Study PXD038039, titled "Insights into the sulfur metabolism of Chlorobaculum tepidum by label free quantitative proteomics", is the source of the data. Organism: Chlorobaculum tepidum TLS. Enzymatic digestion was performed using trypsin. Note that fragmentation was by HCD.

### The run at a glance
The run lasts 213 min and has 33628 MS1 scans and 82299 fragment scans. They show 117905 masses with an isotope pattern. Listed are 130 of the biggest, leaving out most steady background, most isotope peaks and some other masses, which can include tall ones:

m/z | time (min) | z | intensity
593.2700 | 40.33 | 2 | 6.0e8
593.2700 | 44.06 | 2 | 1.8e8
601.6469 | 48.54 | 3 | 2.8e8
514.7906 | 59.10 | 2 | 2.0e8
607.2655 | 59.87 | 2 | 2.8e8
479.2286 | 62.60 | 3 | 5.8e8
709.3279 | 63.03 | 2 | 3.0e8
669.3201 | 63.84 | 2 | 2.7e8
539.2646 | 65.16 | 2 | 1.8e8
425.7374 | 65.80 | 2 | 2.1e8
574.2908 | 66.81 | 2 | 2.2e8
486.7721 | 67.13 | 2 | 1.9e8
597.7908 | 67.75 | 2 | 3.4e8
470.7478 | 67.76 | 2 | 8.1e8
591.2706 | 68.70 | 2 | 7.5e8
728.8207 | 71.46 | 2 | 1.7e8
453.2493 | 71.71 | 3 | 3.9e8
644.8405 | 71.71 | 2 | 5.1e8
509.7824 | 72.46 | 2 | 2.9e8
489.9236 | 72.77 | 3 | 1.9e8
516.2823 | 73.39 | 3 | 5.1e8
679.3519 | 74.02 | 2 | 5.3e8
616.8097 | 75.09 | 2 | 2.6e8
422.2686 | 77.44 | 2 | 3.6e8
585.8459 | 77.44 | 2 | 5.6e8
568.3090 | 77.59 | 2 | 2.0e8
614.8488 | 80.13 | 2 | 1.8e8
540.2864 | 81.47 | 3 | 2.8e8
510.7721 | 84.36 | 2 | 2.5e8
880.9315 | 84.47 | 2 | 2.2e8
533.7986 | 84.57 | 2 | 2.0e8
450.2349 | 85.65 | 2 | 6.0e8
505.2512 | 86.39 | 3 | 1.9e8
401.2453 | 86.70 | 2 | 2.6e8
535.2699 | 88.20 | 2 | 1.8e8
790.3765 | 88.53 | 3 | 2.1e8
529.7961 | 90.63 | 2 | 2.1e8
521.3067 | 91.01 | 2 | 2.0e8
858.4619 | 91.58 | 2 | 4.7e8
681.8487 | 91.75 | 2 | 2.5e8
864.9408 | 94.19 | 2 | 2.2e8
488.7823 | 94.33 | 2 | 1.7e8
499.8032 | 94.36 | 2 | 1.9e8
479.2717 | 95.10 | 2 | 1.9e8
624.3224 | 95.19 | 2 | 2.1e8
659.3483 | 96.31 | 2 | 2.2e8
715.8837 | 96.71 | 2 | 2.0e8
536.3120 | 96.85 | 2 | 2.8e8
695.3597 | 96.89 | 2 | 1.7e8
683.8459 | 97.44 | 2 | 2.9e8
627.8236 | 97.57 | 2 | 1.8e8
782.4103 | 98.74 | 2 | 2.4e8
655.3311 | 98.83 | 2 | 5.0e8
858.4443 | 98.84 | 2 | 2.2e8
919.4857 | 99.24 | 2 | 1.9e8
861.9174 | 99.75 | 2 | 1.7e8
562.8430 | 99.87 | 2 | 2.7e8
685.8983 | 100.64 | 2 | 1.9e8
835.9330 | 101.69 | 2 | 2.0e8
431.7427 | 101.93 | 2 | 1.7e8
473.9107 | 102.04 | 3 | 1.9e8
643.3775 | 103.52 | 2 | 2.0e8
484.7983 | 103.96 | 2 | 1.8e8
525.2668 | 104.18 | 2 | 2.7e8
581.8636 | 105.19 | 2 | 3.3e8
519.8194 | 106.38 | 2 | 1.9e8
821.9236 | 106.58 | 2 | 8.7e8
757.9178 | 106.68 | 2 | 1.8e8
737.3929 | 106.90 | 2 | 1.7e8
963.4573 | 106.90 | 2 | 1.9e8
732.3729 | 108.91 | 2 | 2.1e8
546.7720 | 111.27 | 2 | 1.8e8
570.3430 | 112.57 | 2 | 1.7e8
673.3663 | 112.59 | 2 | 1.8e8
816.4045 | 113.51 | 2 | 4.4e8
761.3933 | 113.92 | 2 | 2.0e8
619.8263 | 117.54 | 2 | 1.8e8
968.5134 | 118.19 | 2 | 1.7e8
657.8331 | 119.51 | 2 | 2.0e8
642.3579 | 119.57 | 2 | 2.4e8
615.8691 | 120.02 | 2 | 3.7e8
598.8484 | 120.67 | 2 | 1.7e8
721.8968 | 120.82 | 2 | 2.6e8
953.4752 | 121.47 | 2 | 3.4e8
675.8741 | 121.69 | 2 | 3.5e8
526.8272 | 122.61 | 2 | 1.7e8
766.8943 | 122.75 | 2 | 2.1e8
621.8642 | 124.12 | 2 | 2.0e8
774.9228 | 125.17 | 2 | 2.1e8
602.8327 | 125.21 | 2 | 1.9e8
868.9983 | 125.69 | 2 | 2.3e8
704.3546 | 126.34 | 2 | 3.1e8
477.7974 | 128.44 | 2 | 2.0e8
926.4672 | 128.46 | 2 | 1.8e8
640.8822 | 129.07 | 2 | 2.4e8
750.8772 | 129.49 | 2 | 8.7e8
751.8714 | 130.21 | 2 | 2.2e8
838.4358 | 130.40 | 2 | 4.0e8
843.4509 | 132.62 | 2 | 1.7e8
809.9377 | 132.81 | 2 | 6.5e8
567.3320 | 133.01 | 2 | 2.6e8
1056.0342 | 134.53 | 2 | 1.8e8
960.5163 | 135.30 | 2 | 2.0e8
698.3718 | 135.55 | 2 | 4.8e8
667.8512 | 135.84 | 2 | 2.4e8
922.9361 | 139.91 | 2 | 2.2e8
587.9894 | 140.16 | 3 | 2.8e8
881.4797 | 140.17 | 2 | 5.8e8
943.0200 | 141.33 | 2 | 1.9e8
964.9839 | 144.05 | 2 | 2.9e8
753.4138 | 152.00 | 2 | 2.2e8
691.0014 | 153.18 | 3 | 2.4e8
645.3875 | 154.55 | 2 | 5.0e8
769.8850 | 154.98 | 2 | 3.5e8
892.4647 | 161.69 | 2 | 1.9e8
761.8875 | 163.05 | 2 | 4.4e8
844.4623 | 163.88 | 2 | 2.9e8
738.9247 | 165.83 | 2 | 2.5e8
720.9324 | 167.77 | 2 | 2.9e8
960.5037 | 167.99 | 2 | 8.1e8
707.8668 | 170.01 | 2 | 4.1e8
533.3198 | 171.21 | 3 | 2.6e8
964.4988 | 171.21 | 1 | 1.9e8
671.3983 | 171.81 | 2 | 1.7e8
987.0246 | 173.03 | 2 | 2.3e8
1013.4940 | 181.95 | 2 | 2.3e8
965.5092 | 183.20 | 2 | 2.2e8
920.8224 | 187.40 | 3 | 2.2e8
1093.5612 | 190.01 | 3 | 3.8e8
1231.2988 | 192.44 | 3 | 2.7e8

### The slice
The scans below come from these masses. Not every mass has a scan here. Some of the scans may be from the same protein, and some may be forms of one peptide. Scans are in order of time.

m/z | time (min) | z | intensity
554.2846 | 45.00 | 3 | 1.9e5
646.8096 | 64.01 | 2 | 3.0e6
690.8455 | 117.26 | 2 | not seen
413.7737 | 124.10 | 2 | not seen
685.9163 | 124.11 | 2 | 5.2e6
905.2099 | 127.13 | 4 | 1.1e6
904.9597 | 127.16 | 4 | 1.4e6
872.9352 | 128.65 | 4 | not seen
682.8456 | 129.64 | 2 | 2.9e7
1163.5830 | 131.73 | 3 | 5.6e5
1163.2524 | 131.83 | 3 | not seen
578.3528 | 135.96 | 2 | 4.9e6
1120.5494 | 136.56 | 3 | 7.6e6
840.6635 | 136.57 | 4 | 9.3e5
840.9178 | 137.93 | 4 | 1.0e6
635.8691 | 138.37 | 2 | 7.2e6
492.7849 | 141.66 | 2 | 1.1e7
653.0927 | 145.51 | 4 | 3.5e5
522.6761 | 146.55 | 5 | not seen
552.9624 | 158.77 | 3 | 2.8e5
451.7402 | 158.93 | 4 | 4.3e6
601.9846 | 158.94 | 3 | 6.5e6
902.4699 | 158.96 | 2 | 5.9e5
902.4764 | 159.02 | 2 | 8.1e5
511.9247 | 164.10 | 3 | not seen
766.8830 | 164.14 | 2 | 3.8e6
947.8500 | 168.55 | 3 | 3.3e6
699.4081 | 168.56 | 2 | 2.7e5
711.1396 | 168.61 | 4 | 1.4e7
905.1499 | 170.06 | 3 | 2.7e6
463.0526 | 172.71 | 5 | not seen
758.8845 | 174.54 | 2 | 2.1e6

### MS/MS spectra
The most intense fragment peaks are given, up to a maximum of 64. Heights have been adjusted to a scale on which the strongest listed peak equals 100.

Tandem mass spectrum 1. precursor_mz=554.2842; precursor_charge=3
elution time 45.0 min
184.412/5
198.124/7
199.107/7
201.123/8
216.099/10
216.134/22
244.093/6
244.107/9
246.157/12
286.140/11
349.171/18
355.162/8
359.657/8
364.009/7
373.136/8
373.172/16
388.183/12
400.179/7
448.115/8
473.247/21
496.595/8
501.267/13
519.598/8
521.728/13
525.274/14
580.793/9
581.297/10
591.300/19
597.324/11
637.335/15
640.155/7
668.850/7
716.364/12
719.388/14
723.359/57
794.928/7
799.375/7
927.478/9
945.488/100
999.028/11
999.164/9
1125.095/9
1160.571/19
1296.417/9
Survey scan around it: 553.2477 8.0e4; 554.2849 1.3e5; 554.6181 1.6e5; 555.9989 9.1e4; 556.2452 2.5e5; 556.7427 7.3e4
Call: SKGDISQPEKIESDK, near certain, 99%
Fragment assignments: 198.124 b2-H2O | 199.107 b2-NH3 | 201.123 int IS | 216.099 int SQ | 216.134 b2 | 286.140 b6-NH3++ | 349.171 y3 | 355.162 int QPE | 373.172 int GDIS | 388.183 b4 | 473.247 y8++ | 501.267 b5 | 525.274 y14+++ | 580.793 y10++ | 581.297 y10++ isotope | 591.300 y5 | 597.324 int PEKIE | 637.335 y11++ | 719.388 y6 | 723.359 y13++ | 927.478 y8-H2O | 945.488 y8 | 1160.571 y10

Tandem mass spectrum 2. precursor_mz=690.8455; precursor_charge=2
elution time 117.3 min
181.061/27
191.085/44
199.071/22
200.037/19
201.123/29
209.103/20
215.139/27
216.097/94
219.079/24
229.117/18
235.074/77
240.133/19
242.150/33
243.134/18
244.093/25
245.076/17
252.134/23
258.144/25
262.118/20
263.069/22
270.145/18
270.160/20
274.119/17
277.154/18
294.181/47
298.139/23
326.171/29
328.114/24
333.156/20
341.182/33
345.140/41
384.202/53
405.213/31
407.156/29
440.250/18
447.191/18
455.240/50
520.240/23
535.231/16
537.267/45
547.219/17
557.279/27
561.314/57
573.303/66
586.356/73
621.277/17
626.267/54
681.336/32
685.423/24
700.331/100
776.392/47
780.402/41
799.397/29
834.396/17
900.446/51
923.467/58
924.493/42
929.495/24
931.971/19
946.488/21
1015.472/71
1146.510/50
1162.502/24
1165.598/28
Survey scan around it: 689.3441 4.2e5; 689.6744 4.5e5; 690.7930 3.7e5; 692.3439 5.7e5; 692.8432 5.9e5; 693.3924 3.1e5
Call: SQELFNAW(+15.99)IEK, long shot, 35%; none of these, likely, 65%
Fragment assignments: 199.071 b2-NH3 | 216.097 b2 | 258.144 y2-H2O | 328.114 b3-NH3 | 345.140 b3 | 573.303 y4-H2O | 776.392 y6 | 923.467 y7

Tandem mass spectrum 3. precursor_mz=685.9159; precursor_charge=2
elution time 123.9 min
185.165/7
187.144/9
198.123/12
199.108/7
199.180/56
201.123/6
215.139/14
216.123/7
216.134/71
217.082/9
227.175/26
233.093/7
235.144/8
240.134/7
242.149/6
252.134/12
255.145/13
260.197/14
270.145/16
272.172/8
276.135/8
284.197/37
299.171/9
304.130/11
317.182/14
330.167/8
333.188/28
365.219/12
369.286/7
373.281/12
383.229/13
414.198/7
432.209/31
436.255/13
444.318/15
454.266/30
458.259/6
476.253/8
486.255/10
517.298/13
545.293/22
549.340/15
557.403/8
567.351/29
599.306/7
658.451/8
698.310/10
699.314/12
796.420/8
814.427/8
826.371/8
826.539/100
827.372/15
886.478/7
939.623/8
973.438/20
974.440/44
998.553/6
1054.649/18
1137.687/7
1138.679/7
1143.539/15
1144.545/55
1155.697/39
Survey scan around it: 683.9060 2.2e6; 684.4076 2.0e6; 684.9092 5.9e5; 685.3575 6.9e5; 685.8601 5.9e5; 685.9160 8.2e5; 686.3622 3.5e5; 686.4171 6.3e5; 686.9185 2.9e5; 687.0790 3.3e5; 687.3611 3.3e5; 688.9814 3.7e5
Call: SKTDIPATIALLK, near certain, 99%
Fragment assignments: 198.123 b2-H2O | 199.108 b2-NH3 | 216.134 b2 | 252.134 int PAT-H2O | 260.197 y2 | 270.145 int PAT | 299.171 b3-H2O | 317.182 b3 | 330.167 int TDI | 373.281 y3 | 383.229 int IPAT | 414.198 b4-H2O | 432.209 b4 | 444.318 y4 | 454.266 int PATIA | 458.259 int KTDI | 517.298 a5 | 545.293 b5 | 557.403 y5 | 567.351 int PATIAL | 658.451 y6 | 796.420 b8-H2O | 814.427 b8 | 826.539 y8 | 939.623 y9 | 998.553 b10 | 1054.649 y10 | 1137.687 y11-H2O | 1138.679 y11-NH3 | 1155.697 y11

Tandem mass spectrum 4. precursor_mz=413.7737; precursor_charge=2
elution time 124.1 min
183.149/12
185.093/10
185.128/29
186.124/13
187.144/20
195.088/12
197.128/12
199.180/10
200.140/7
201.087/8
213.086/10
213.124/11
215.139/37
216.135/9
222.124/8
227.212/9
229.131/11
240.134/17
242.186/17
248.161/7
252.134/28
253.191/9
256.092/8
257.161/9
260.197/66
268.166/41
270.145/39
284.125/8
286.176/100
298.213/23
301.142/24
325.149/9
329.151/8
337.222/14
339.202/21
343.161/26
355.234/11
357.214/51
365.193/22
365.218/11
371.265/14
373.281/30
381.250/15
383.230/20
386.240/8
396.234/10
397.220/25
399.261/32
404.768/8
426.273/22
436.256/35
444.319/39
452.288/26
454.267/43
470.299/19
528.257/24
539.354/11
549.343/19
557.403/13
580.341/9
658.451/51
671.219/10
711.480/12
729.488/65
Relative to scan 3, the neutral mass is about 544.28 Da lighter. Recurring here: scan 3's y2, y3, y4, y5 and y6. Moved by the same mass: that scan's b8 to 270.145 (b3 here), b10 to 454.267 (b5 here).
Call: PATIALLK, near certain, 99%
Fragment assignments: 242.186 y2-H2O | 252.134 b3-H2O | 260.197 y2 | 268.166 int ATI-H2O | 270.145 b3 | 286.176 int ATI | 298.213 int IAL | 355.234 a4 | 357.214 int ATIA | 365.218 b4-H2O | 373.281 y3 | 383.230 b4 | 399.261 int TIAL | 404.768 prec-H2O++ | 426.273 a5 | 436.256 b5-H2O | 444.319 y4 | 454.267 b5 | 549.343 b6-H2O | 557.403 y5 | 658.451 y6 | 711.480 y7-H2O | 729.488 y7

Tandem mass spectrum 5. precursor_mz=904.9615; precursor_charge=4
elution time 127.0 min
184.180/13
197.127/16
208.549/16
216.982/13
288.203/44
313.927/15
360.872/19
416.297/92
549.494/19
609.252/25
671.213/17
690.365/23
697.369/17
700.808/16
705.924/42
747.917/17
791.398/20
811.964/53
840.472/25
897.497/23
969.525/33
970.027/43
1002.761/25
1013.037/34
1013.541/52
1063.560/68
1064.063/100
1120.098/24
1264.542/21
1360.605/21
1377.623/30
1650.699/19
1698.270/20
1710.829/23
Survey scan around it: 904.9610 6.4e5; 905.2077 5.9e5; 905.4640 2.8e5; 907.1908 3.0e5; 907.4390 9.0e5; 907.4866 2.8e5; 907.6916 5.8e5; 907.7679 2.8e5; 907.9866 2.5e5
Call: KYSDDPASATNGGLITSGSGNPDLEVATLRPDLRK via the M+1 peak, very likely, 90%
Fragment assignments: 416.297 y3 | 609.252 b5 | 705.924 y12++ | 811.964 y14++ | 897.497 y16++ | 969.525 y18++ | 970.027 y18++ isotope | 1013.037 y19++ | 1013.541 y19++ isotope | 1063.560 y20++ | 1064.063 y20++ isotope | 1120.098 y21++ | 1264.542 b13 | 1360.605 b14-NH3 | 1377.623 b14

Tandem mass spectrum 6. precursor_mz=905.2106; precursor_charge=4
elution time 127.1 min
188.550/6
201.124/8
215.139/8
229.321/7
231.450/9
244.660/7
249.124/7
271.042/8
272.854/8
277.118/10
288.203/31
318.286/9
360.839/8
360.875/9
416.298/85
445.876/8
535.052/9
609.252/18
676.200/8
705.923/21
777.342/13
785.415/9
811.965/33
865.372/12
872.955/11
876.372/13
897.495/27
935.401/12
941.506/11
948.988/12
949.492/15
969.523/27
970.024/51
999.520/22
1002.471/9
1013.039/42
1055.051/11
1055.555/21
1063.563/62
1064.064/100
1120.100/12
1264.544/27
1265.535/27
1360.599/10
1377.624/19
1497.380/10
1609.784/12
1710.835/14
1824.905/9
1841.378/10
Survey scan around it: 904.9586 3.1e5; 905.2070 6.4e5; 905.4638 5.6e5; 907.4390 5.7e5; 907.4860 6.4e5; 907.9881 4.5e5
Call: KYSDDPASATNGGLITSGSGNPDLEVATLRPDLRK via the M+2 peak, likely, 80%; KYSDDPASATN(+0.98)GGLITSGSGNPDLEVATLRPDLRK via the M+1 peak, long shot, 10%
Fragment assignments, assuming the first: 215.139 int IT | 416.298 y3 | 609.252 b5 | 705.923 y12++ | 777.342 b7 | 811.965 y14++ | 897.495 y16++ | 935.401 b9 | 969.523 y18++ | 970.024 y18++ isotope | 1013.039 y19++ | 1055.051 y20-NH3++ | 1055.555 y20-NH3++ isotope | 1063.563 y20++ | 1064.064 y20++ isotope | 1120.100 y21++ | 1264.544 b13 | 1360.599 b14-NH3 | 1377.624 b14

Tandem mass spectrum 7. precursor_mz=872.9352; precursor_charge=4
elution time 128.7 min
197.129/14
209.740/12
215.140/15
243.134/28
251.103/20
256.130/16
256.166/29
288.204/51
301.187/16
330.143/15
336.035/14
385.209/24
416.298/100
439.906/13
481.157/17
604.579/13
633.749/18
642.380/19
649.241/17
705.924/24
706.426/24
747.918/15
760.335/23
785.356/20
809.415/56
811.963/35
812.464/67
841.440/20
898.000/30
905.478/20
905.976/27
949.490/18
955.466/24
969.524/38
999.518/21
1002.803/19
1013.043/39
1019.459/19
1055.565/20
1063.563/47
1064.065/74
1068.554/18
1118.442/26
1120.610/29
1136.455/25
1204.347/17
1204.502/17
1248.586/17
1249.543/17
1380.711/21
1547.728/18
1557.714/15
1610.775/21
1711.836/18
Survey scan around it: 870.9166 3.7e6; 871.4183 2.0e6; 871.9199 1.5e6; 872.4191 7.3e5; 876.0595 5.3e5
Call: YSDDPASATN(+0.98)GGLITSGSGNPDLEVATLRPDLRK, long shot, 15%; YSDDPASATNGGLITSGSGN(+0.98)PDLEVATLRPDLRK, long shot, 10%; none of these, likely, 75%
Fragment assignments, assuming the first: 251.103 b2 | 256.130 int PAS | 416.298 y3 | 481.157 b4 | 649.241 b6 | 705.924 y12++ | 706.426 y12++ isotope | 811.963 y14++ | 812.464 y14++ isotope | 969.524 y18++ | 1013.043 y19++ | 1063.563 y20++ | 1064.065 y20++ isotope

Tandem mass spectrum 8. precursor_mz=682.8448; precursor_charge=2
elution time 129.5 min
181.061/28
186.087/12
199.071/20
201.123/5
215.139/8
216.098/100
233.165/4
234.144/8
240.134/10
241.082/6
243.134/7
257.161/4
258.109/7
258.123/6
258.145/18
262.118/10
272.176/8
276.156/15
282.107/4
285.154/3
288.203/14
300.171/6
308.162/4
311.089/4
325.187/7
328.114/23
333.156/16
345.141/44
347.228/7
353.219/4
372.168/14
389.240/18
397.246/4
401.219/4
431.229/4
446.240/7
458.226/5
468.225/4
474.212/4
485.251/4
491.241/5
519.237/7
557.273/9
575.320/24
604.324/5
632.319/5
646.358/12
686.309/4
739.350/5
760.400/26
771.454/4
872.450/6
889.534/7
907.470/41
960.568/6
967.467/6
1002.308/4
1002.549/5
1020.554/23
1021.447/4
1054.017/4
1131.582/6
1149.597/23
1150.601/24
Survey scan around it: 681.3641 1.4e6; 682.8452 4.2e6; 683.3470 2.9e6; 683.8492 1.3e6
Call: SQELFNAWIEK, near certain, 99%
Fragment assignments: 186.087 int NA | 199.071 b2-NH3 | 215.139 int EL-CO | 216.098 b2 | 243.134 int EL | 258.109 int QE | 258.123 int AW | 258.145 y2-H2O | 262.118 int FN | 272.176 int WI-CO | 276.156 y2 | 300.171 int WI | 328.114 b3-NH3 | 333.156 int FNA | 345.141 b3 | 372.168 int NAW | 389.240 y3 | 446.240 int LFNA | 458.226 b4 | 485.251 int NAWI | 519.237 int FNAW | 575.320 y4 | 646.358 y5 | 760.400 y6 | 907.470 y7 | 1002.549 y8-H2O | 1020.554 y8 | 1131.582 y9-H2O | 1149.597 y9 | 1150.601 y9 isotope

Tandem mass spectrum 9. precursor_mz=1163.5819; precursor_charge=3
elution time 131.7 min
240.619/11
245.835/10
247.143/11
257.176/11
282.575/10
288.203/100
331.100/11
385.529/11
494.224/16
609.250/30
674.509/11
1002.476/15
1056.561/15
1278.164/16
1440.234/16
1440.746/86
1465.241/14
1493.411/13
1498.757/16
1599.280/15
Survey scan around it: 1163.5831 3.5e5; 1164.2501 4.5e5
Call: KYSDDPASATN(+0.98)GGLITSGSGNPDLEVATLRPDLR, long shot, 35%; KYSDDPASATNGGLITSGSGNPDLEVATLRPDLR via the M+1 peak, long shot, 15%; KYSDDPASATNGGLITSGSGN(+0.98)PDLEVATLRPDLR, long shot, 10%; none of these, toss-up, 40%
Fragment assignments, assuming the first: 288.203 y2 | 494.224 b4 | 609.250 b5 | 1440.746 y29++ | 1599.280 y32++

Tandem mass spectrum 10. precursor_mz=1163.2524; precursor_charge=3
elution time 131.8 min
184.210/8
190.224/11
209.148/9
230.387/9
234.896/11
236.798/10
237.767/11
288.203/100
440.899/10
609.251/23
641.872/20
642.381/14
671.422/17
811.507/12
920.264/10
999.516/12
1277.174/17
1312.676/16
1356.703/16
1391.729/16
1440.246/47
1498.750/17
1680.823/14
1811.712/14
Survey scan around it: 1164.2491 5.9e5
Call: KYSDDPASATNGGLITSGSGNPDLEVATLRPDLR, toss-up, 60%; none of these, toss-up, 40%
Fragment assignments: 288.203 y2 | 609.251 b5 | 641.872 y11++ | 999.516 y19++ | 1277.174 y25++ | 1312.676 y26++ | 1391.729 y28++ | 1440.246 y29++

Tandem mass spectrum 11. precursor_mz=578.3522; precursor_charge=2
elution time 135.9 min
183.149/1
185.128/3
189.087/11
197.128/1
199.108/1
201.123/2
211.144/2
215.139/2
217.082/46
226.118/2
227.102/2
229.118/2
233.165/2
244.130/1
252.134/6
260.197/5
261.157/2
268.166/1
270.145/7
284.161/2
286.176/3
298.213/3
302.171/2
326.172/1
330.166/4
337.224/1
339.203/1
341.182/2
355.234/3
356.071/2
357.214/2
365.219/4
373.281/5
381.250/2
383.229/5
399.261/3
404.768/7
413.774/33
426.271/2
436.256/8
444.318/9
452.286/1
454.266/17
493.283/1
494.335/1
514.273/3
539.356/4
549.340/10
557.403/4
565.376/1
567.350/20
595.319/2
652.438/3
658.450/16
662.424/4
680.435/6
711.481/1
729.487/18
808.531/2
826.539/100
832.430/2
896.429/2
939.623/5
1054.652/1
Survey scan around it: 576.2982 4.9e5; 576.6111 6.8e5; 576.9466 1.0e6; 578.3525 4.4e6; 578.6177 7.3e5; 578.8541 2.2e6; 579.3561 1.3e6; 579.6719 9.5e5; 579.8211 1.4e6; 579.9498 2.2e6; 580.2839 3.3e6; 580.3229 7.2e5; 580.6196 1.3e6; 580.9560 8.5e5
Compared with scan 3, the neutral mass is about 215.13 Da lighter. Recurring here: scan 3's y2, y3, y4, y5, y6, y8, y9 and y10. Shifted by that mass: that scan's b4 to 217.082 (b2 here), b5 to 330.166 (b3 here).
Call: TDIPATIALLK, near certain, 99%
Fragment assignments: 183.149 int IP-CO | 185.128 int IA | 189.087 a2 | 197.128 int TI-H2O | 201.123 int DI-CO | 211.144 int IP | 215.139 int TI | 217.082 b2 | 229.118 int DI | 252.134 int PAT-H2O | 260.197 y2 | 268.166 int ATI-H2O | 270.145 int PAT | 286.176 int ATI | 298.213 int IAL | 302.171 a3 | 326.172 int DIP | 330.166 b3 | 357.214 int ATIA | 373.281 y3 | 383.229 int IPAT | 399.261 int TIAL | 404.768 y8-H2O++ | 413.774 y8++ | 444.318 y4 | 454.266 int PATIA | 557.403 y5 | 567.350 int PATIAL | 658.450 y6 | 711.481 y7-H2O | 729.487 y7 | 808.531 y8-H2O | 826.539 y8 | 939.623 y9 | 1054.652 y10

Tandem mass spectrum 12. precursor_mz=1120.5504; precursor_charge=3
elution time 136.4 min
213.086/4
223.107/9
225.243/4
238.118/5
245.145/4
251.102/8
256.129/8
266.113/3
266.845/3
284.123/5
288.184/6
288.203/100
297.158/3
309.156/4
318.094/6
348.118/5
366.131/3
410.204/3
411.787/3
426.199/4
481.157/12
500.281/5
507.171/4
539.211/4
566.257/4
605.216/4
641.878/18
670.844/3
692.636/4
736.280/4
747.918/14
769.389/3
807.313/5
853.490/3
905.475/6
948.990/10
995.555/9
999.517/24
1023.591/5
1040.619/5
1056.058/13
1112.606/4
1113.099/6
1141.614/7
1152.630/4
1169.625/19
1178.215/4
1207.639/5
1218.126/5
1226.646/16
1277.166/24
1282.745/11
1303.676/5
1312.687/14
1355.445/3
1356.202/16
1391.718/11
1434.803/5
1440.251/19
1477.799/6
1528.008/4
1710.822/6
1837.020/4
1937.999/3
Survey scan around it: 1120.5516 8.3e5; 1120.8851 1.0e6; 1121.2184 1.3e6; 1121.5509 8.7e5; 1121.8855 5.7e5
Call: YSDDPASATNGGLITSGSGNPDLEVATLRPDLR, near certain, 99%
Fragment assignments: 213.086 int DP | 223.107 a2 | 238.118 int PAS-H2O | 251.102 b2 | 256.129 int PAS | 284.123 int DPA | 288.203 y2 | 318.094 int SDD | 348.118 b3-H2O | 366.131 b3 | 481.157 b4 | 500.281 y4 | 641.878 y11++ | 736.280 b7 | 747.918 y13++ | 807.313 b8 | 853.490 y7-NH3 | 905.475 y17++ | 948.990 y18++ | 999.517 y19++ | 1023.591 y9-NH3 | 1040.619 y9 | 1056.058 y20++ | 1112.606 y21++ | 1113.099 y21++ isotope | 1152.630 y10-NH3 | 1169.625 y23++ | 1218.126 y24-NH3++ | 1226.646 y24++ | 1277.166 y25++ | 1282.745 y11 | 1303.676 y26-H2O++ | 1312.687 y26++ | 1356.202 y27++ | 1391.718 y28++ | 1440.251 y29++ | 1477.799 y13-NH3

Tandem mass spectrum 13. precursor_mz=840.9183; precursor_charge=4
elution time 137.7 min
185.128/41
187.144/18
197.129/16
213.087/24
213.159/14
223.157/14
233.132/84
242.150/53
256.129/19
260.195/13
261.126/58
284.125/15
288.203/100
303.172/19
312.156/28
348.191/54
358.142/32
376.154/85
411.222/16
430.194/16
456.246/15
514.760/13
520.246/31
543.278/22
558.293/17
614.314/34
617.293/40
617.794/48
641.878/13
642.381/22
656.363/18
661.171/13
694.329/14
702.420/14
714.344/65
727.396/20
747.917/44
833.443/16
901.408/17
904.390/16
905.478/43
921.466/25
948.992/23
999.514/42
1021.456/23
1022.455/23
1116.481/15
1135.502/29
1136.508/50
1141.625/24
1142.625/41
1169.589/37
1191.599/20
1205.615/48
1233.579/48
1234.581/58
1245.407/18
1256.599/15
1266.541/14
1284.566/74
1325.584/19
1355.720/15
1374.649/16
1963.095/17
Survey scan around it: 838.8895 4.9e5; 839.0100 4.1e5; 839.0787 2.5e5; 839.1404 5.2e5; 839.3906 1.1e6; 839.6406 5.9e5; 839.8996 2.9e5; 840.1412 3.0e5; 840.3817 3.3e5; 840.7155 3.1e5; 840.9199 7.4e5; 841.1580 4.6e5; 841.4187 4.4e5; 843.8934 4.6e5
Call: YSDDPASATNGGLITSGSGNPDLEVATLRPDLR via the M+1 peak, toss-up, 55%; YSDDPASATN(+0.98)GGLITSGSGNPDLEVATLRPDLR, long shot, 5%; none of these, toss-up, 40%
Fragment assignments, assuming the first: 288.203 y2 | 641.878 y11++ | 642.381 y11++ isotope | 747.917 y13++ | 833.443 y15++ | 905.478 y17++ | 948.992 y18++ | 999.514 y19++

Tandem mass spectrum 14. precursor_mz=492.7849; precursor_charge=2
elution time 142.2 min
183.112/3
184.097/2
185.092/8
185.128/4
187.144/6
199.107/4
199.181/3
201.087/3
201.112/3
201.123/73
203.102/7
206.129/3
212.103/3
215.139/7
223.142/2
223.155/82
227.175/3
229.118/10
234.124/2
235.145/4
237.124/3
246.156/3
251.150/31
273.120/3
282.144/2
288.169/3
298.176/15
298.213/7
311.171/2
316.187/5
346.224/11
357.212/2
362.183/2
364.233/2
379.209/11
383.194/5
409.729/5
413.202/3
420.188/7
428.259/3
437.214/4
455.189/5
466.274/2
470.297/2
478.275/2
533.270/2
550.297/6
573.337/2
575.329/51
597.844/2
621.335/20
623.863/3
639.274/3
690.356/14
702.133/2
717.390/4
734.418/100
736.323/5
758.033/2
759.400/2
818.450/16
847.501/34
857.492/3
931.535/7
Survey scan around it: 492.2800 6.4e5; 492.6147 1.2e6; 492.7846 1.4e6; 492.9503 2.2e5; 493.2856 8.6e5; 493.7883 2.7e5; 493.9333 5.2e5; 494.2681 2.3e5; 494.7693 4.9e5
Call: HILALFDR, near certain, 99%
Fragment assignments: 185.128 int LA | 199.181 int IL-CO | 223.155 a2 | 227.175 int IL | 251.150 b2 | 273.120 y2-NH3 | 298.213 int ILA | 311.171 y5++ | 346.224 b3-H2O | 364.233 b3 | 420.188 y3-NH3 | 437.214 y3 | 533.270 y4-NH3 | 550.297 y4 | 621.335 y5 | 717.390 y6-NH3 | 734.418 y6 | 847.501 y7

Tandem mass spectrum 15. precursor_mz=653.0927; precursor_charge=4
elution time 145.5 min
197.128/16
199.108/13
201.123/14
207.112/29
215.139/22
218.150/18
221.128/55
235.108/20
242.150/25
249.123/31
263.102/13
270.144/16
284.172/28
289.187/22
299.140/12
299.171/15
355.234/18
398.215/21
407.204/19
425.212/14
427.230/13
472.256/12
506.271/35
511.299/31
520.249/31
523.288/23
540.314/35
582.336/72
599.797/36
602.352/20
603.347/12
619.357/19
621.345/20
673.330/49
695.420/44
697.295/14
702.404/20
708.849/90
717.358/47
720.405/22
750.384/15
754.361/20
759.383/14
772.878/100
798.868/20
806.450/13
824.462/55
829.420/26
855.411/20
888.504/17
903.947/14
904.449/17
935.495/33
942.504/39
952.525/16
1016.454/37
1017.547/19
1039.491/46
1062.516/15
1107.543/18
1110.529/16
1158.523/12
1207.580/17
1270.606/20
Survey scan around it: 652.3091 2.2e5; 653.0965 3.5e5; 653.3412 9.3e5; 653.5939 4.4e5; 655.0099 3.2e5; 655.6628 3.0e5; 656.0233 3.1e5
Call: TPAHVLTPEHDFAQIQELALNHK, near certain, 99%
Fragment assignments: 197.128 int LT-H2O | 199.108 b2 | 215.139 int LT | 235.108 int DF-CO | 242.150 a3 | 263.102 int DF | 270.144 b3 | 284.172 y2 | 299.171 int ALN | 398.215 y3 | 407.204 b4 | 506.271 b5 | 511.299 y4 | 582.336 y5 | 599.797 b11++ | 619.357 b6 | 673.330 b12++ | 695.420 y6 | 697.295 int PEHDFA | 708.849 b13++ | 720.405 b7 | 772.878 b14++ | 806.450 y7-H2O | 824.462 y7 | 829.420 b15++ | 935.495 y8-NH3 | 952.525 y8

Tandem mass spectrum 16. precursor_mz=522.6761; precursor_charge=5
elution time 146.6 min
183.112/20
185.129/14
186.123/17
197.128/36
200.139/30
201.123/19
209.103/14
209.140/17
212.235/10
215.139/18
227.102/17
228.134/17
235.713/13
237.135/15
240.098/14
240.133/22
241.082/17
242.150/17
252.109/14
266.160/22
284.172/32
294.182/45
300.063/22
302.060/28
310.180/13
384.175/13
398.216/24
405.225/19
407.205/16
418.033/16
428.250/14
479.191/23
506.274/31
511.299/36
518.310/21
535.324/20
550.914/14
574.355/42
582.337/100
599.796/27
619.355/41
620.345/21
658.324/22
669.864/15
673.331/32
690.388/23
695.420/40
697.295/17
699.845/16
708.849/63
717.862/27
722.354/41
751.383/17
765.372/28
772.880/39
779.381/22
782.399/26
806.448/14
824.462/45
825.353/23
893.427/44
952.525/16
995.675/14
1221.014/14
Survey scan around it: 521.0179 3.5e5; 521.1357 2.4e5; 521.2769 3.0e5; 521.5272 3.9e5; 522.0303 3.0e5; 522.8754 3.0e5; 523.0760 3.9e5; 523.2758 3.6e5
The same neutral mass as scan 15, at another charge. Recurring here: that scan's b14++, y2, y3, y4, y5, y6, y7 and y8.
Call: TPAHVLTPEHDFAQIQELALNHK, near certain, 99%
Fragment assignments: 242.150 a3 | 266.160 y2-H2O | 284.172 y2 | 310.180 b6++ | 398.216 y3 | 405.225 int PAHV | 407.205 b4 | 479.191 int PEHD | 506.274 b5 | 511.299 y4 | 518.310 int PAHVL | 582.337 y5 | 599.796 b11++ | 619.355 b6 | 673.331 b12++ | 695.420 y6 | 697.295 int PEHDFA | 699.845 b13-H2O++ | 708.849 b13++ | 772.880 b14++ | 806.448 y7-H2O | 824.462 y7 | 952.525 y8

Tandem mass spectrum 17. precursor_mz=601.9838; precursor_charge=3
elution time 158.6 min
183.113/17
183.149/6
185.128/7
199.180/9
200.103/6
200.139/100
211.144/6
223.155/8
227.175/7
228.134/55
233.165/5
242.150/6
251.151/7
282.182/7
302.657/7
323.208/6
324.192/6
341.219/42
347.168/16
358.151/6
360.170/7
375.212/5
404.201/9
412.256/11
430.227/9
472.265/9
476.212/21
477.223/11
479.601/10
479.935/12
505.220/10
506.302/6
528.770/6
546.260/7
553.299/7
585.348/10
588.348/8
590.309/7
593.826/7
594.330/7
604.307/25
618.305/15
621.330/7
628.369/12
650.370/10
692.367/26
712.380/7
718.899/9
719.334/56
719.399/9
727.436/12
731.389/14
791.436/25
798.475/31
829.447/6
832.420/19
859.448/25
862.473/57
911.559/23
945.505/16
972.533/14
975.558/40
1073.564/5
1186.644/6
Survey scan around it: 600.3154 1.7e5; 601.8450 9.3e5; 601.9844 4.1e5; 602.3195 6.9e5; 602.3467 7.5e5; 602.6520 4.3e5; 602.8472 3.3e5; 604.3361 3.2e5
Call: FGYHIIQLIDKEGDR, near certain, 99%
Fragment assignments: 302.657 y5++ | 347.168 y3 | 358.151 int GYH | 360.170 y6++ | 430.227 b7++ | 476.212 y4 | 477.223 a4 | 479.601 y12+++ | 479.935 y12+++ isotope | 505.220 b4 | 528.770 y9-NH3++ | 590.309 a5 | 593.826 y10++ | 594.330 y10++ isotope | 604.307 y5 | 618.305 b5 | 650.370 y11++ | 718.899 y12++ | 719.334 y6 | 719.399 y12++ isotope | 731.389 b6 | 832.420 y7 | 859.448 b7 | 945.505 y8 | 972.533 b8 | 1073.564 y9 | 1186.644 y10
Apparently also in the isolation window: NLLAVADM(+15.99)LVK [z=2] - 228.134 b2 | 341.219 b3 | 412.256 b4 | 506.302 y4 | 621.330 y5 | 692.367 y6 | 791.436 y7 | 862.473 y8 | 975.558 y9

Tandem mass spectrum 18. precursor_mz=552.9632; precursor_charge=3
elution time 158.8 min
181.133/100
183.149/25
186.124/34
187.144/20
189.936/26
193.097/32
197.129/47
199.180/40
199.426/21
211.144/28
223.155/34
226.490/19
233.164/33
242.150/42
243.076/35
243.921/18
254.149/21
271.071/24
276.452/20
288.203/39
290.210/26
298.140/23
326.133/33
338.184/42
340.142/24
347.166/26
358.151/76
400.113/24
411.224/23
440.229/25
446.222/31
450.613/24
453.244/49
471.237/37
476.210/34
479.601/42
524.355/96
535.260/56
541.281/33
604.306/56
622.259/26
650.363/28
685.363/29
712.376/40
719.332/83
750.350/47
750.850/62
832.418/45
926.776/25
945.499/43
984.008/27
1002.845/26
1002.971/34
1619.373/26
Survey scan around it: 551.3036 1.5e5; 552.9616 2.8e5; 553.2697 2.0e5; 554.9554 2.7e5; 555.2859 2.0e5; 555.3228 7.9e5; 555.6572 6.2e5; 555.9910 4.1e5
Compared with scan 17, the neutral mass is about 147.06 Da lighter. The peaks in common include scan 17's y3, y4, y5, y6, y7, y8, y11++ and y12+++. Shifted by that mass: scan 17's b4 to 358.151 (b3 here), b5 to 471.237 (b4 here), b7 to 712.376 (b6 here).
Call: GYHIIQLIDKEGDR, near certain, 99%
Fragment assignments: 193.097 a2 | 340.142 b3-H2O | 347.166 y3 | 358.151 b3 | 471.237 b4 | 476.210 y4 | 479.601 y12+++ | 604.306 y5 | 650.363 y11++ | 712.376 b6 | 719.332 y6 | 832.418 y7 | 945.499 y8

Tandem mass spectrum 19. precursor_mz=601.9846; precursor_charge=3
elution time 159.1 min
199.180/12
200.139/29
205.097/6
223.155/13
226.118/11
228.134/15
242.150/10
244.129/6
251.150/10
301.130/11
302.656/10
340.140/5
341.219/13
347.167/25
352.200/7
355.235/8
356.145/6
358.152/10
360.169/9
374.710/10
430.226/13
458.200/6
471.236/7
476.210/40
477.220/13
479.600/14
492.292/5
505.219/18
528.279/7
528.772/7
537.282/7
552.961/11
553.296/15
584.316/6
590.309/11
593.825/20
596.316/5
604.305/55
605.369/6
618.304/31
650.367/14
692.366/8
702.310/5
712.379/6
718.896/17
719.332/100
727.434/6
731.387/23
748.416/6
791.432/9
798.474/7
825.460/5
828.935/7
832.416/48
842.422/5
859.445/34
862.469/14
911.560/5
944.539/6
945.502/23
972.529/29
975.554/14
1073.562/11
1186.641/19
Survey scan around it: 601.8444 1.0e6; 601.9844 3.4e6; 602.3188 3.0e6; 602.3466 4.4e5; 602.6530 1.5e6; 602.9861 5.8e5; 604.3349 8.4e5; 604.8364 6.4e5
The same precursor as scan 17. Shared peaks include that scan's y7, y8, y9, y10, y10++, y11++, y12++ and y12+++.
Call: FGYHIIQLIDKEGDR, near certain, 99%
Fragment assignments: 205.097 b2 | 223.155 int HI-CO | 242.150 int IQ | 244.129 int DK | 251.150 int HI | 301.130 int YH | 302.656 y5++ | 347.167 y3 | 355.235 int IIQ | 358.152 int GYH | 360.169 y6++ | 430.226 b7++ | 458.200 y4-H2O | 471.236 int GYHI | 476.210 y4 | 477.220 a4 | 479.600 y12+++ | 492.292 int HIIQ | 505.219 b4 | 528.279 y9-H2O++ | 528.772 y9-NH3++ | 537.282 y9++ | 552.961 y14+++ | 553.296 y14+++ isotope | 590.309 a5 | 593.825 y10++ | 604.305 y5 | 618.304 b5 | 650.367 y11++ | 702.310 y6-NH3 | 718.896 y12++ | 719.332 y6 | 731.387 b6 | 828.935 y14++ | 832.416 y7 | 842.422 b7-NH3 | 859.445 b7 | 944.539 a8 | 945.502 y8 | 972.529 b8 | 1073.562 y9 | 1186.641 y10
Apparently also in the isolation window: NLLAVADM(+15.99)LVK [z=2] - 228.134 b2 | 341.219 b3 | 692.366 y6 | 791.432 y7 | 862.469 y8 | 975.554 y9

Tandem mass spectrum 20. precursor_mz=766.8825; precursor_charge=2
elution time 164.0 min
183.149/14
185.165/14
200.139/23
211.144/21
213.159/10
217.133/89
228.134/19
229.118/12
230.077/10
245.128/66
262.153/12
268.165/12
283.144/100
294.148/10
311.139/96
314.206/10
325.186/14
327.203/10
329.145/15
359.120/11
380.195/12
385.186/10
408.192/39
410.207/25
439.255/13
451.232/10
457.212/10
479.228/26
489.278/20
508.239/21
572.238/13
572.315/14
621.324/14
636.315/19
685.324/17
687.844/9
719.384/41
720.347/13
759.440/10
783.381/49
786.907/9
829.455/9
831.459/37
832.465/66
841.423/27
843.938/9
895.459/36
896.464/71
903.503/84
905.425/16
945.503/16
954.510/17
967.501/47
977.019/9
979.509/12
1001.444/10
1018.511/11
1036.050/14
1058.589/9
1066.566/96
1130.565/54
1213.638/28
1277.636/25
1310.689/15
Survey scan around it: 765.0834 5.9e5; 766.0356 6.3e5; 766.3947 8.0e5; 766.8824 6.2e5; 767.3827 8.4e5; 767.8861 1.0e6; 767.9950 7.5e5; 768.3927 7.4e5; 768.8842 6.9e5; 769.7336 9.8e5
Call: SAPFYALFM(+15.99)LNSR, near certain, 99%
Fragment assignments: 228.134 a3 | 245.128 y2-NH3 | 262.153 y2 | 385.186 b4-H2O | 408.192 int PFY | 479.228 int APFY | 489.278 y4 | 572.315 y5-CH4SO | 636.315 y5 | 687.844 y11++ | 719.384 y6-CH4SO | 783.381 y6 | 832.465 y7-CH4SO | 896.464 y7 | 903.503 y8-CH4SO | 967.501 y8 | 1066.566 y9-CH4SO | 1130.565 y9 | 1213.638 y10-CH4SO | 1277.636 y10 | 1310.689 y11-CH4SO
Apparently also in the isolation window: FYVLNPIIDYM(+15.99)K [z=2] - 294.148 y2 | 311.139 b2 | 410.207 b3 | 457.212 y3 | 572.238 y4 | 685.324 y5 | 895.459 y7

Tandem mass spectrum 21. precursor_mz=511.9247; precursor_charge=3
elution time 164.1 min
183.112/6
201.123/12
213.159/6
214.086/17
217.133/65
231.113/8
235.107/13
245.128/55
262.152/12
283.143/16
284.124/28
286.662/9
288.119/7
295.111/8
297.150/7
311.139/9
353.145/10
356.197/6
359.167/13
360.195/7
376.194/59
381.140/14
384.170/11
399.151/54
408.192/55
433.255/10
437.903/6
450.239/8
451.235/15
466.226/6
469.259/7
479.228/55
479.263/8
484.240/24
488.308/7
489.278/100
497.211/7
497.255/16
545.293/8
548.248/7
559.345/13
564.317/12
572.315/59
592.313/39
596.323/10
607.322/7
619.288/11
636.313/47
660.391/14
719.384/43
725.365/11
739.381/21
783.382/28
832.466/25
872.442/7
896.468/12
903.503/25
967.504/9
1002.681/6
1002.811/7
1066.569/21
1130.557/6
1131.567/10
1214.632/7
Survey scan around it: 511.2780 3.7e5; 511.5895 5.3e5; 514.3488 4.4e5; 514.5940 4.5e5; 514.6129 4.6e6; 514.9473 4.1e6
Call: SAPFYALFM(+15.99)LNSR via the M+1 peak, near certain, 99%
Fragment assignments: 245.128 y2-NH3 | 262.152 y2 | 359.167 y3-NH3 | 376.194 y3 | 408.192 int PFY | 479.228 int APFY | 489.278 y4 | 548.248 b5-H2O | 572.315 y5-CH4SO | 592.313 int PFYAL | 619.288 b6-H2O | 636.313 y5 | 719.384 y6-CH4SO | 739.381 int PFYALF | 783.382 y6 | 832.466 y7-CH4SO | 896.468 y7 | 903.503 y8-CH4SO | 967.504 y8 | 1066.569 y9-CH4SO | 1130.557 y9 | 1131.567 y9 isotope

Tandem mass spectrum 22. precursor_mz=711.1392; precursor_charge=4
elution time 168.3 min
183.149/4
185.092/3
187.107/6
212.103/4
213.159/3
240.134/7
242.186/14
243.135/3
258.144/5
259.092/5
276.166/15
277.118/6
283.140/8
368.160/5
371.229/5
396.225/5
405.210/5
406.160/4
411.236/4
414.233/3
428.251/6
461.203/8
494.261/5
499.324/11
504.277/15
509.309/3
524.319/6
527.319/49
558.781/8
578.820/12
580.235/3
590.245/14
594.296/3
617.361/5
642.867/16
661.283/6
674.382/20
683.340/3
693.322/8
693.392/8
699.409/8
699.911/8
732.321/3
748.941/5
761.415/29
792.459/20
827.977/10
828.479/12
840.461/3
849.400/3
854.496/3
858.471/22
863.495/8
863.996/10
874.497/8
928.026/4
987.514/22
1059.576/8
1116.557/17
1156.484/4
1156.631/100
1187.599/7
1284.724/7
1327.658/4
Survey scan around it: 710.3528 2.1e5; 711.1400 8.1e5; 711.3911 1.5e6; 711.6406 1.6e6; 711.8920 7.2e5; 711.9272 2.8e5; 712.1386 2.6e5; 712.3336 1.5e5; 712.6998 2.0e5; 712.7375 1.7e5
Call: KGELVPSFEEAASVLKPGQISGIVETR, near certain, 98%
Fragment assignments: 185.092 int PS | 187.107 int SV | 213.159 int LV | 240.134 int ASV-H2O | 242.186 int LK | 243.135 int EL | 258.144 int ASV | 259.092 int EE | 276.166 y2 | 277.118 int FE | 283.140 int PGQ | 371.229 int ASVL | 396.225 int PGQI | 405.210 y3 | 406.160 int FEE | 411.236 int KPGQ | 428.251 b4 | 461.203 int PSFE | 494.261 b9++ | 499.324 a5 | 504.277 y4 | 509.309 b5-H2O | 527.319 b5 | 558.781 b10++ | 578.820 y11++ | 590.245 int PSFEE | 594.296 b11++ | 617.361 y5 | 642.867 y12++ | 661.283 int PSFEEA | 674.382 y6 | 693.392 b7-H2O | 699.409 y13++ | 699.911 y13++ isotope | 748.941 y14++ | 761.415 y7 | 792.459 y15++ | 827.977 y16++ | 828.479 y16++ isotope | 840.461 b8-H2O | 854.496 y17-H2O++ | 858.471 b8 | 863.495 y17++ | 863.996 y17++ isotope | 874.497 y8 | 987.514 b9 | 1059.576 y10 | 1116.557 b10 | 1156.631 y11 | 1187.599 b11 | 1284.724 y12 | 1327.658 b13-H2O

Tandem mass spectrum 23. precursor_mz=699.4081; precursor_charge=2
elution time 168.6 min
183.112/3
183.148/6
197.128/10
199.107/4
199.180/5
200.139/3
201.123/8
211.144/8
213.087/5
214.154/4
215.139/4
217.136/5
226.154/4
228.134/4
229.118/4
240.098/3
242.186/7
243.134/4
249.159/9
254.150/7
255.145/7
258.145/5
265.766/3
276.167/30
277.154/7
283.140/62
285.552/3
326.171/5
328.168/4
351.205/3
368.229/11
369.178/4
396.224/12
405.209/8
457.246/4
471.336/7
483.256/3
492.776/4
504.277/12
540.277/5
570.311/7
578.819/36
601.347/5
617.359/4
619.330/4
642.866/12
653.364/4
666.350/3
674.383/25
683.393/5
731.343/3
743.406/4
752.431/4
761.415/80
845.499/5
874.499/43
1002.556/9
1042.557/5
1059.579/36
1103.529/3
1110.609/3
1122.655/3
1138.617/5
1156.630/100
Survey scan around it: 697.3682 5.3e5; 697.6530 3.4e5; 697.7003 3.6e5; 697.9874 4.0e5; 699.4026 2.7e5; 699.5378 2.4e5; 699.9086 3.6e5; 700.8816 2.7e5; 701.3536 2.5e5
Compared with scan 22, this peptide measures about 1443.73 Da lighter. Shared peaks include that scan's y5, y6, y7, y8, y10, y11, y11++ and y12++.
Call: LKPGQISGIVETR, near certain, 99%
Fragment assignments: 183.112 int IS-H2O | 201.123 int IS | 226.154 int KP | 229.118 int VE | 242.186 b2 | 258.145 int ISG | 276.167 y2 | 283.140 int PGQ | 396.224 int PGQI | 405.209 y3 | 483.256 int PGQIS | 492.776 y9-H2O++ | 504.277 y4 | 540.277 int PGQISG | 570.311 y11-NH3++ | 578.819 y11++ | 617.359 y5 | 642.866 y12++ | 674.383 y6 | 743.406 y7-H2O | 761.415 y7 | 874.499 y8 | 1002.556 y9 | 1042.557 y10-NH3 | 1059.579 y10 | 1122.655 b11 | 1138.617 y11-H2O | 1156.630 y11

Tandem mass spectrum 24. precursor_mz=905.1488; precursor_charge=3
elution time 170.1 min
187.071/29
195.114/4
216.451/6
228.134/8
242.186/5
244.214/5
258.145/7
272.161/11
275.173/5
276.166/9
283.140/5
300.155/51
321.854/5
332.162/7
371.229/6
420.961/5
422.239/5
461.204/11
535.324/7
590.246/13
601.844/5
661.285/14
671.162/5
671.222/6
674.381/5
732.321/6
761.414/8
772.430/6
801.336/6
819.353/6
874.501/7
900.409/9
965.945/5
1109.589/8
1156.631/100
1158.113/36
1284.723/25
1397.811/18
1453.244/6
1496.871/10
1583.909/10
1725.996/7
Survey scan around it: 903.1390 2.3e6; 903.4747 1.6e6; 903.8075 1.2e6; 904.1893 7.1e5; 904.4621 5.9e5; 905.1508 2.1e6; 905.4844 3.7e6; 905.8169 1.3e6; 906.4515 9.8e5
Relative to scan 22, this peptide measures about 128.10 Da lighter. Shared peaks include that scan's y2, y6, y7, y8, y11 and y12. Moved by the same mass: that scan's b4 to 300.155 (b3 here).
Call: GELVPSFEEAASVLKPGQISGIVETR, near certain, 99%
Fragment assignments: 187.071 b2 | 242.186 int LK | 258.145 int ASV | 272.161 a3 | 276.166 y2 | 283.140 int PGQ | 300.155 b3 | 332.162 int PSF | 371.229 int ASVL | 461.204 int PSFE | 590.246 int PSFEE | 661.285 int PSFEEA | 674.381 y6 | 761.414 y7 | 874.501 y8 | 1109.589 y21++ | 1156.631 y11 | 1158.113 y22++ | 1284.723 y12 | 1397.811 y13 | 1496.871 y14 | 1583.909 y15 | 1725.996 y17

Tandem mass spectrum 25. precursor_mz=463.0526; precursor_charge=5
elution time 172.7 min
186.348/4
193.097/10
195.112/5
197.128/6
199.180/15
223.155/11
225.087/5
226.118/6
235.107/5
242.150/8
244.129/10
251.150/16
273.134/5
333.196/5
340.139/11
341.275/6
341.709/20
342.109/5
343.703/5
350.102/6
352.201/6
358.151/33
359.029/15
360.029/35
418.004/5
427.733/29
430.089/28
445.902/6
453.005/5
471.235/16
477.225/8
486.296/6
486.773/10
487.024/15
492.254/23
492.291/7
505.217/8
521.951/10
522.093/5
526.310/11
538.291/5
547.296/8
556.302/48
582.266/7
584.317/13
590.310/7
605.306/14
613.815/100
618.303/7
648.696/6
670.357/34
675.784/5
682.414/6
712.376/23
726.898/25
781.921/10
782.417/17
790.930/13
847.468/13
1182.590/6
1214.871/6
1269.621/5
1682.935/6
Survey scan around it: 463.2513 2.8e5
Against scan 19, this peptide measures about 507.29 Da heavier. The peaks in common include that scan's b4 and b5. Shifted by that mass, divided by the ion's charge: scan 19's y5++ to 556.302 (y9++ here), y6++ to 613.815 (y10++ here), y9++ to 790.930 (y13++ here), y10++ to 847.468 (y14++ here), y12+++ to 648.696 (y16+++ here).
Call: FGYHIIQLIDKEGDRIHTR, near certain, 99%
Fragment assignments: 223.155 int HI-CO | 242.150 int IQ | 244.129 int DK | 251.150 int HI | 333.196 y5-NH3++ | 341.709 y5++ | 358.151 int GYH | 427.733 y7++ | 471.235 int GYHI | 477.225 a4 | 486.773 b8++ | 492.254 y8++ | 492.291 int HIIQ | 505.217 b4 | 526.310 y4 | 547.296 y9-H2O++ | 556.302 y9++ | 590.310 a5 | 605.306 y10-NH3++ | 613.815 y10++ | 618.303 b5 | 648.696 y16+++ | 670.357 y11++ | 682.414 y5 | 726.898 y12++ | 781.921 y13-H2O++ | 782.417 y13-NH3++ | 790.930 y13++ | 847.468 y14++

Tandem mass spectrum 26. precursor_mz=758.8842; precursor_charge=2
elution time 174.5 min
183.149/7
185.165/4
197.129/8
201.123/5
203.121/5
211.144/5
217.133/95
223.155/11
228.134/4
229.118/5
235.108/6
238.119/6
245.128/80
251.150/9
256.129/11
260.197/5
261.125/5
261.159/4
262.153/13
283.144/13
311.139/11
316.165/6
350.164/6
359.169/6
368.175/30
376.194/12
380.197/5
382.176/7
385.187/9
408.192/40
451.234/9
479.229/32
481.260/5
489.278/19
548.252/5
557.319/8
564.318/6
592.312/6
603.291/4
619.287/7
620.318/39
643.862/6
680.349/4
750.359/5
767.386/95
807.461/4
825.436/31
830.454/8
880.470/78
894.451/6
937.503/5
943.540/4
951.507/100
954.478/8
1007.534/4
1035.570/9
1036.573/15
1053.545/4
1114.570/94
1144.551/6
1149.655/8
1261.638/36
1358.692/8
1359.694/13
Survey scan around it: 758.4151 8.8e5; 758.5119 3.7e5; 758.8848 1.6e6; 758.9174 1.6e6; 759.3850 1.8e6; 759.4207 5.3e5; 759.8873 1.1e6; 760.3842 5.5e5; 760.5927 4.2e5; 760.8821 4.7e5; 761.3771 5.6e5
Relative to scan 20, this peptide measures about 16.00 Da lighter. The peaks in common include scan 20's y2 and y4. Shifted by that mass: that scan's y5 to 620.318, y6 to 767.386, y7 to 880.470, y8 to 951.507, y9 to 1114.570.
Call: SAPFYALFMLNSR, near certain, 99%
Fragment assignments: 217.133 int PF-CO | 228.134 a3 | 235.108 int YA | 238.119 b3-H2O | 245.128 int PF | 256.129 b3 | 261.159 int LF | 262.153 y2 | 283.144 int FY-CO | 311.139 int FY | 316.165 int APF | 359.169 y3-NH3 | 376.194 y3 | 382.176 int FYA | 385.187 b4-H2O | 408.192 int PFY | 479.229 int APFY | 489.278 y4 | 548.252 b5-H2O | 592.312 int PFYAL | 603.291 y5-NH3 | 619.287 b6-H2O | 620.318 y5 | 767.386 y6 | 880.470 y7 | 951.507 y8 | 1114.570 y9 | 1261.638 y10 | 1358.692 y11
Apparently also in the isolation window: M(+15.99)LGFEGTIDELVEPGNPVWR [z=3] - 261.125 b2 | 557.319 y4 | 825.436 y7 | 954.478 y8 | 1053.545 y9

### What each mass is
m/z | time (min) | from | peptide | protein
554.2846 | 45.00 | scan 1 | SKGDISQPEKIESDK | surA
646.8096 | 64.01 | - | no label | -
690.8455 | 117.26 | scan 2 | SQELFNAW(+15.99)IEK (only a guess) | surA, if the peptide is right
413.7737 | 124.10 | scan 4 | PATIALLK | surA
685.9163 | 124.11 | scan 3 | SKTDIPATIALLK | surA
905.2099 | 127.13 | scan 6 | KYSDDPASATNGGLITSGSGNPDLEVATLRPDLRK via the M+2 peak (uncertain) | surA
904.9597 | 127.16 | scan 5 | KYSDDPASATNGGLITSGSGNPDLEVATLRPDLRK via the M+1 peak | surA
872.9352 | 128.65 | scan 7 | YSDDPASATN(+0.98)GGLITSGSGNPDLEVATLRPDLRK (only a guess) | surA, if the peptide is right
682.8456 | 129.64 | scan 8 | SQELFNAWIEK | surA
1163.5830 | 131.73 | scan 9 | KYSDDPASATN(+0.98)GGLITSGSGNPDLEVATLRPDLR (only a guess) | surA, if the peptide is right
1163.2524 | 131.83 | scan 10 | KYSDDPASATNGGLITSGSGNPDLEVATLRPDLR (uncertain) | surA, if the peptide is right
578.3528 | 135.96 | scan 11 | TDIPATIALLK | surA
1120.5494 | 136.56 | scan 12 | YSDDPASATNGGLITSGSGNPDLEVATLRPDLR | surA
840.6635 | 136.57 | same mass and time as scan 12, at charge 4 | YSDDPASATNGGLITSGSGNPDLEVATLRPDLR | surA
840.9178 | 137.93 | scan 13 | YSDDPASATNGGLITSGSGNPDLEVATLRPDLR via the M+1 peak (uncertain) | surA, if the peptide is right
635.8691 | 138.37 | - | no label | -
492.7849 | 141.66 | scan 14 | HILALFDR | surA
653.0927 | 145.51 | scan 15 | TPAHVLTPEHDFAQIQELALNHK | surA
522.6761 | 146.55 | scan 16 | TPAHVLTPEHDFAQIQELALNHK | surA
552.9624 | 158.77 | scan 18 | GYHIIQLIDKEGDR | surA
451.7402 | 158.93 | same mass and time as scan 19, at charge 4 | FGYHIIQLIDKEGDR | surA
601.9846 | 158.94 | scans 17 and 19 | FGYHIIQLIDKEGDR | surA
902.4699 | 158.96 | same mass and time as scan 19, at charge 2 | FGYHIIQLIDKEGDR | surA
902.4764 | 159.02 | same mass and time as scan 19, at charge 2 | FGYHIIQLIDKEGDR | surA
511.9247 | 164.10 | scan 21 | SAPFYALFM(+15.99)LNSR via the M+1 peak | surA
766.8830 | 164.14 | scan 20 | SAPFYALFM(+15.99)LNSR | surA
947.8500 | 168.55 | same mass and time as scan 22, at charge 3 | KGELVPSFEEAASVLKPGQISGIVETR | surA
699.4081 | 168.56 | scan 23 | LKPGQISGIVETR | surA
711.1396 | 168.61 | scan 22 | KGELVPSFEEAASVLKPGQISGIVETR | surA
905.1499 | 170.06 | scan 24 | GELVPSFEEAASVLKPGQISGIVETR | surA
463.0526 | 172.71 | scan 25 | FGYHIIQLIDKEGDRIHTR | surA
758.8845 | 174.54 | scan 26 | SAPFYALFMLNSR | surA

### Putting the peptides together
- Scans 1, 3, 4, 5, 6, 8, 11, 12, 14, 15, 16, 17, 18, 19, 20, 21, 22, 23, 24, 25 and 26: 16 peptides of Peptidyl-prolyl cis-trans isomerase SurA (surA, Q8KAA2). These scans cover residues 238-304, 323-357 and 364-425 of its 438 residues. Scans 2, 7, 9, 10 and 13 may belong here too.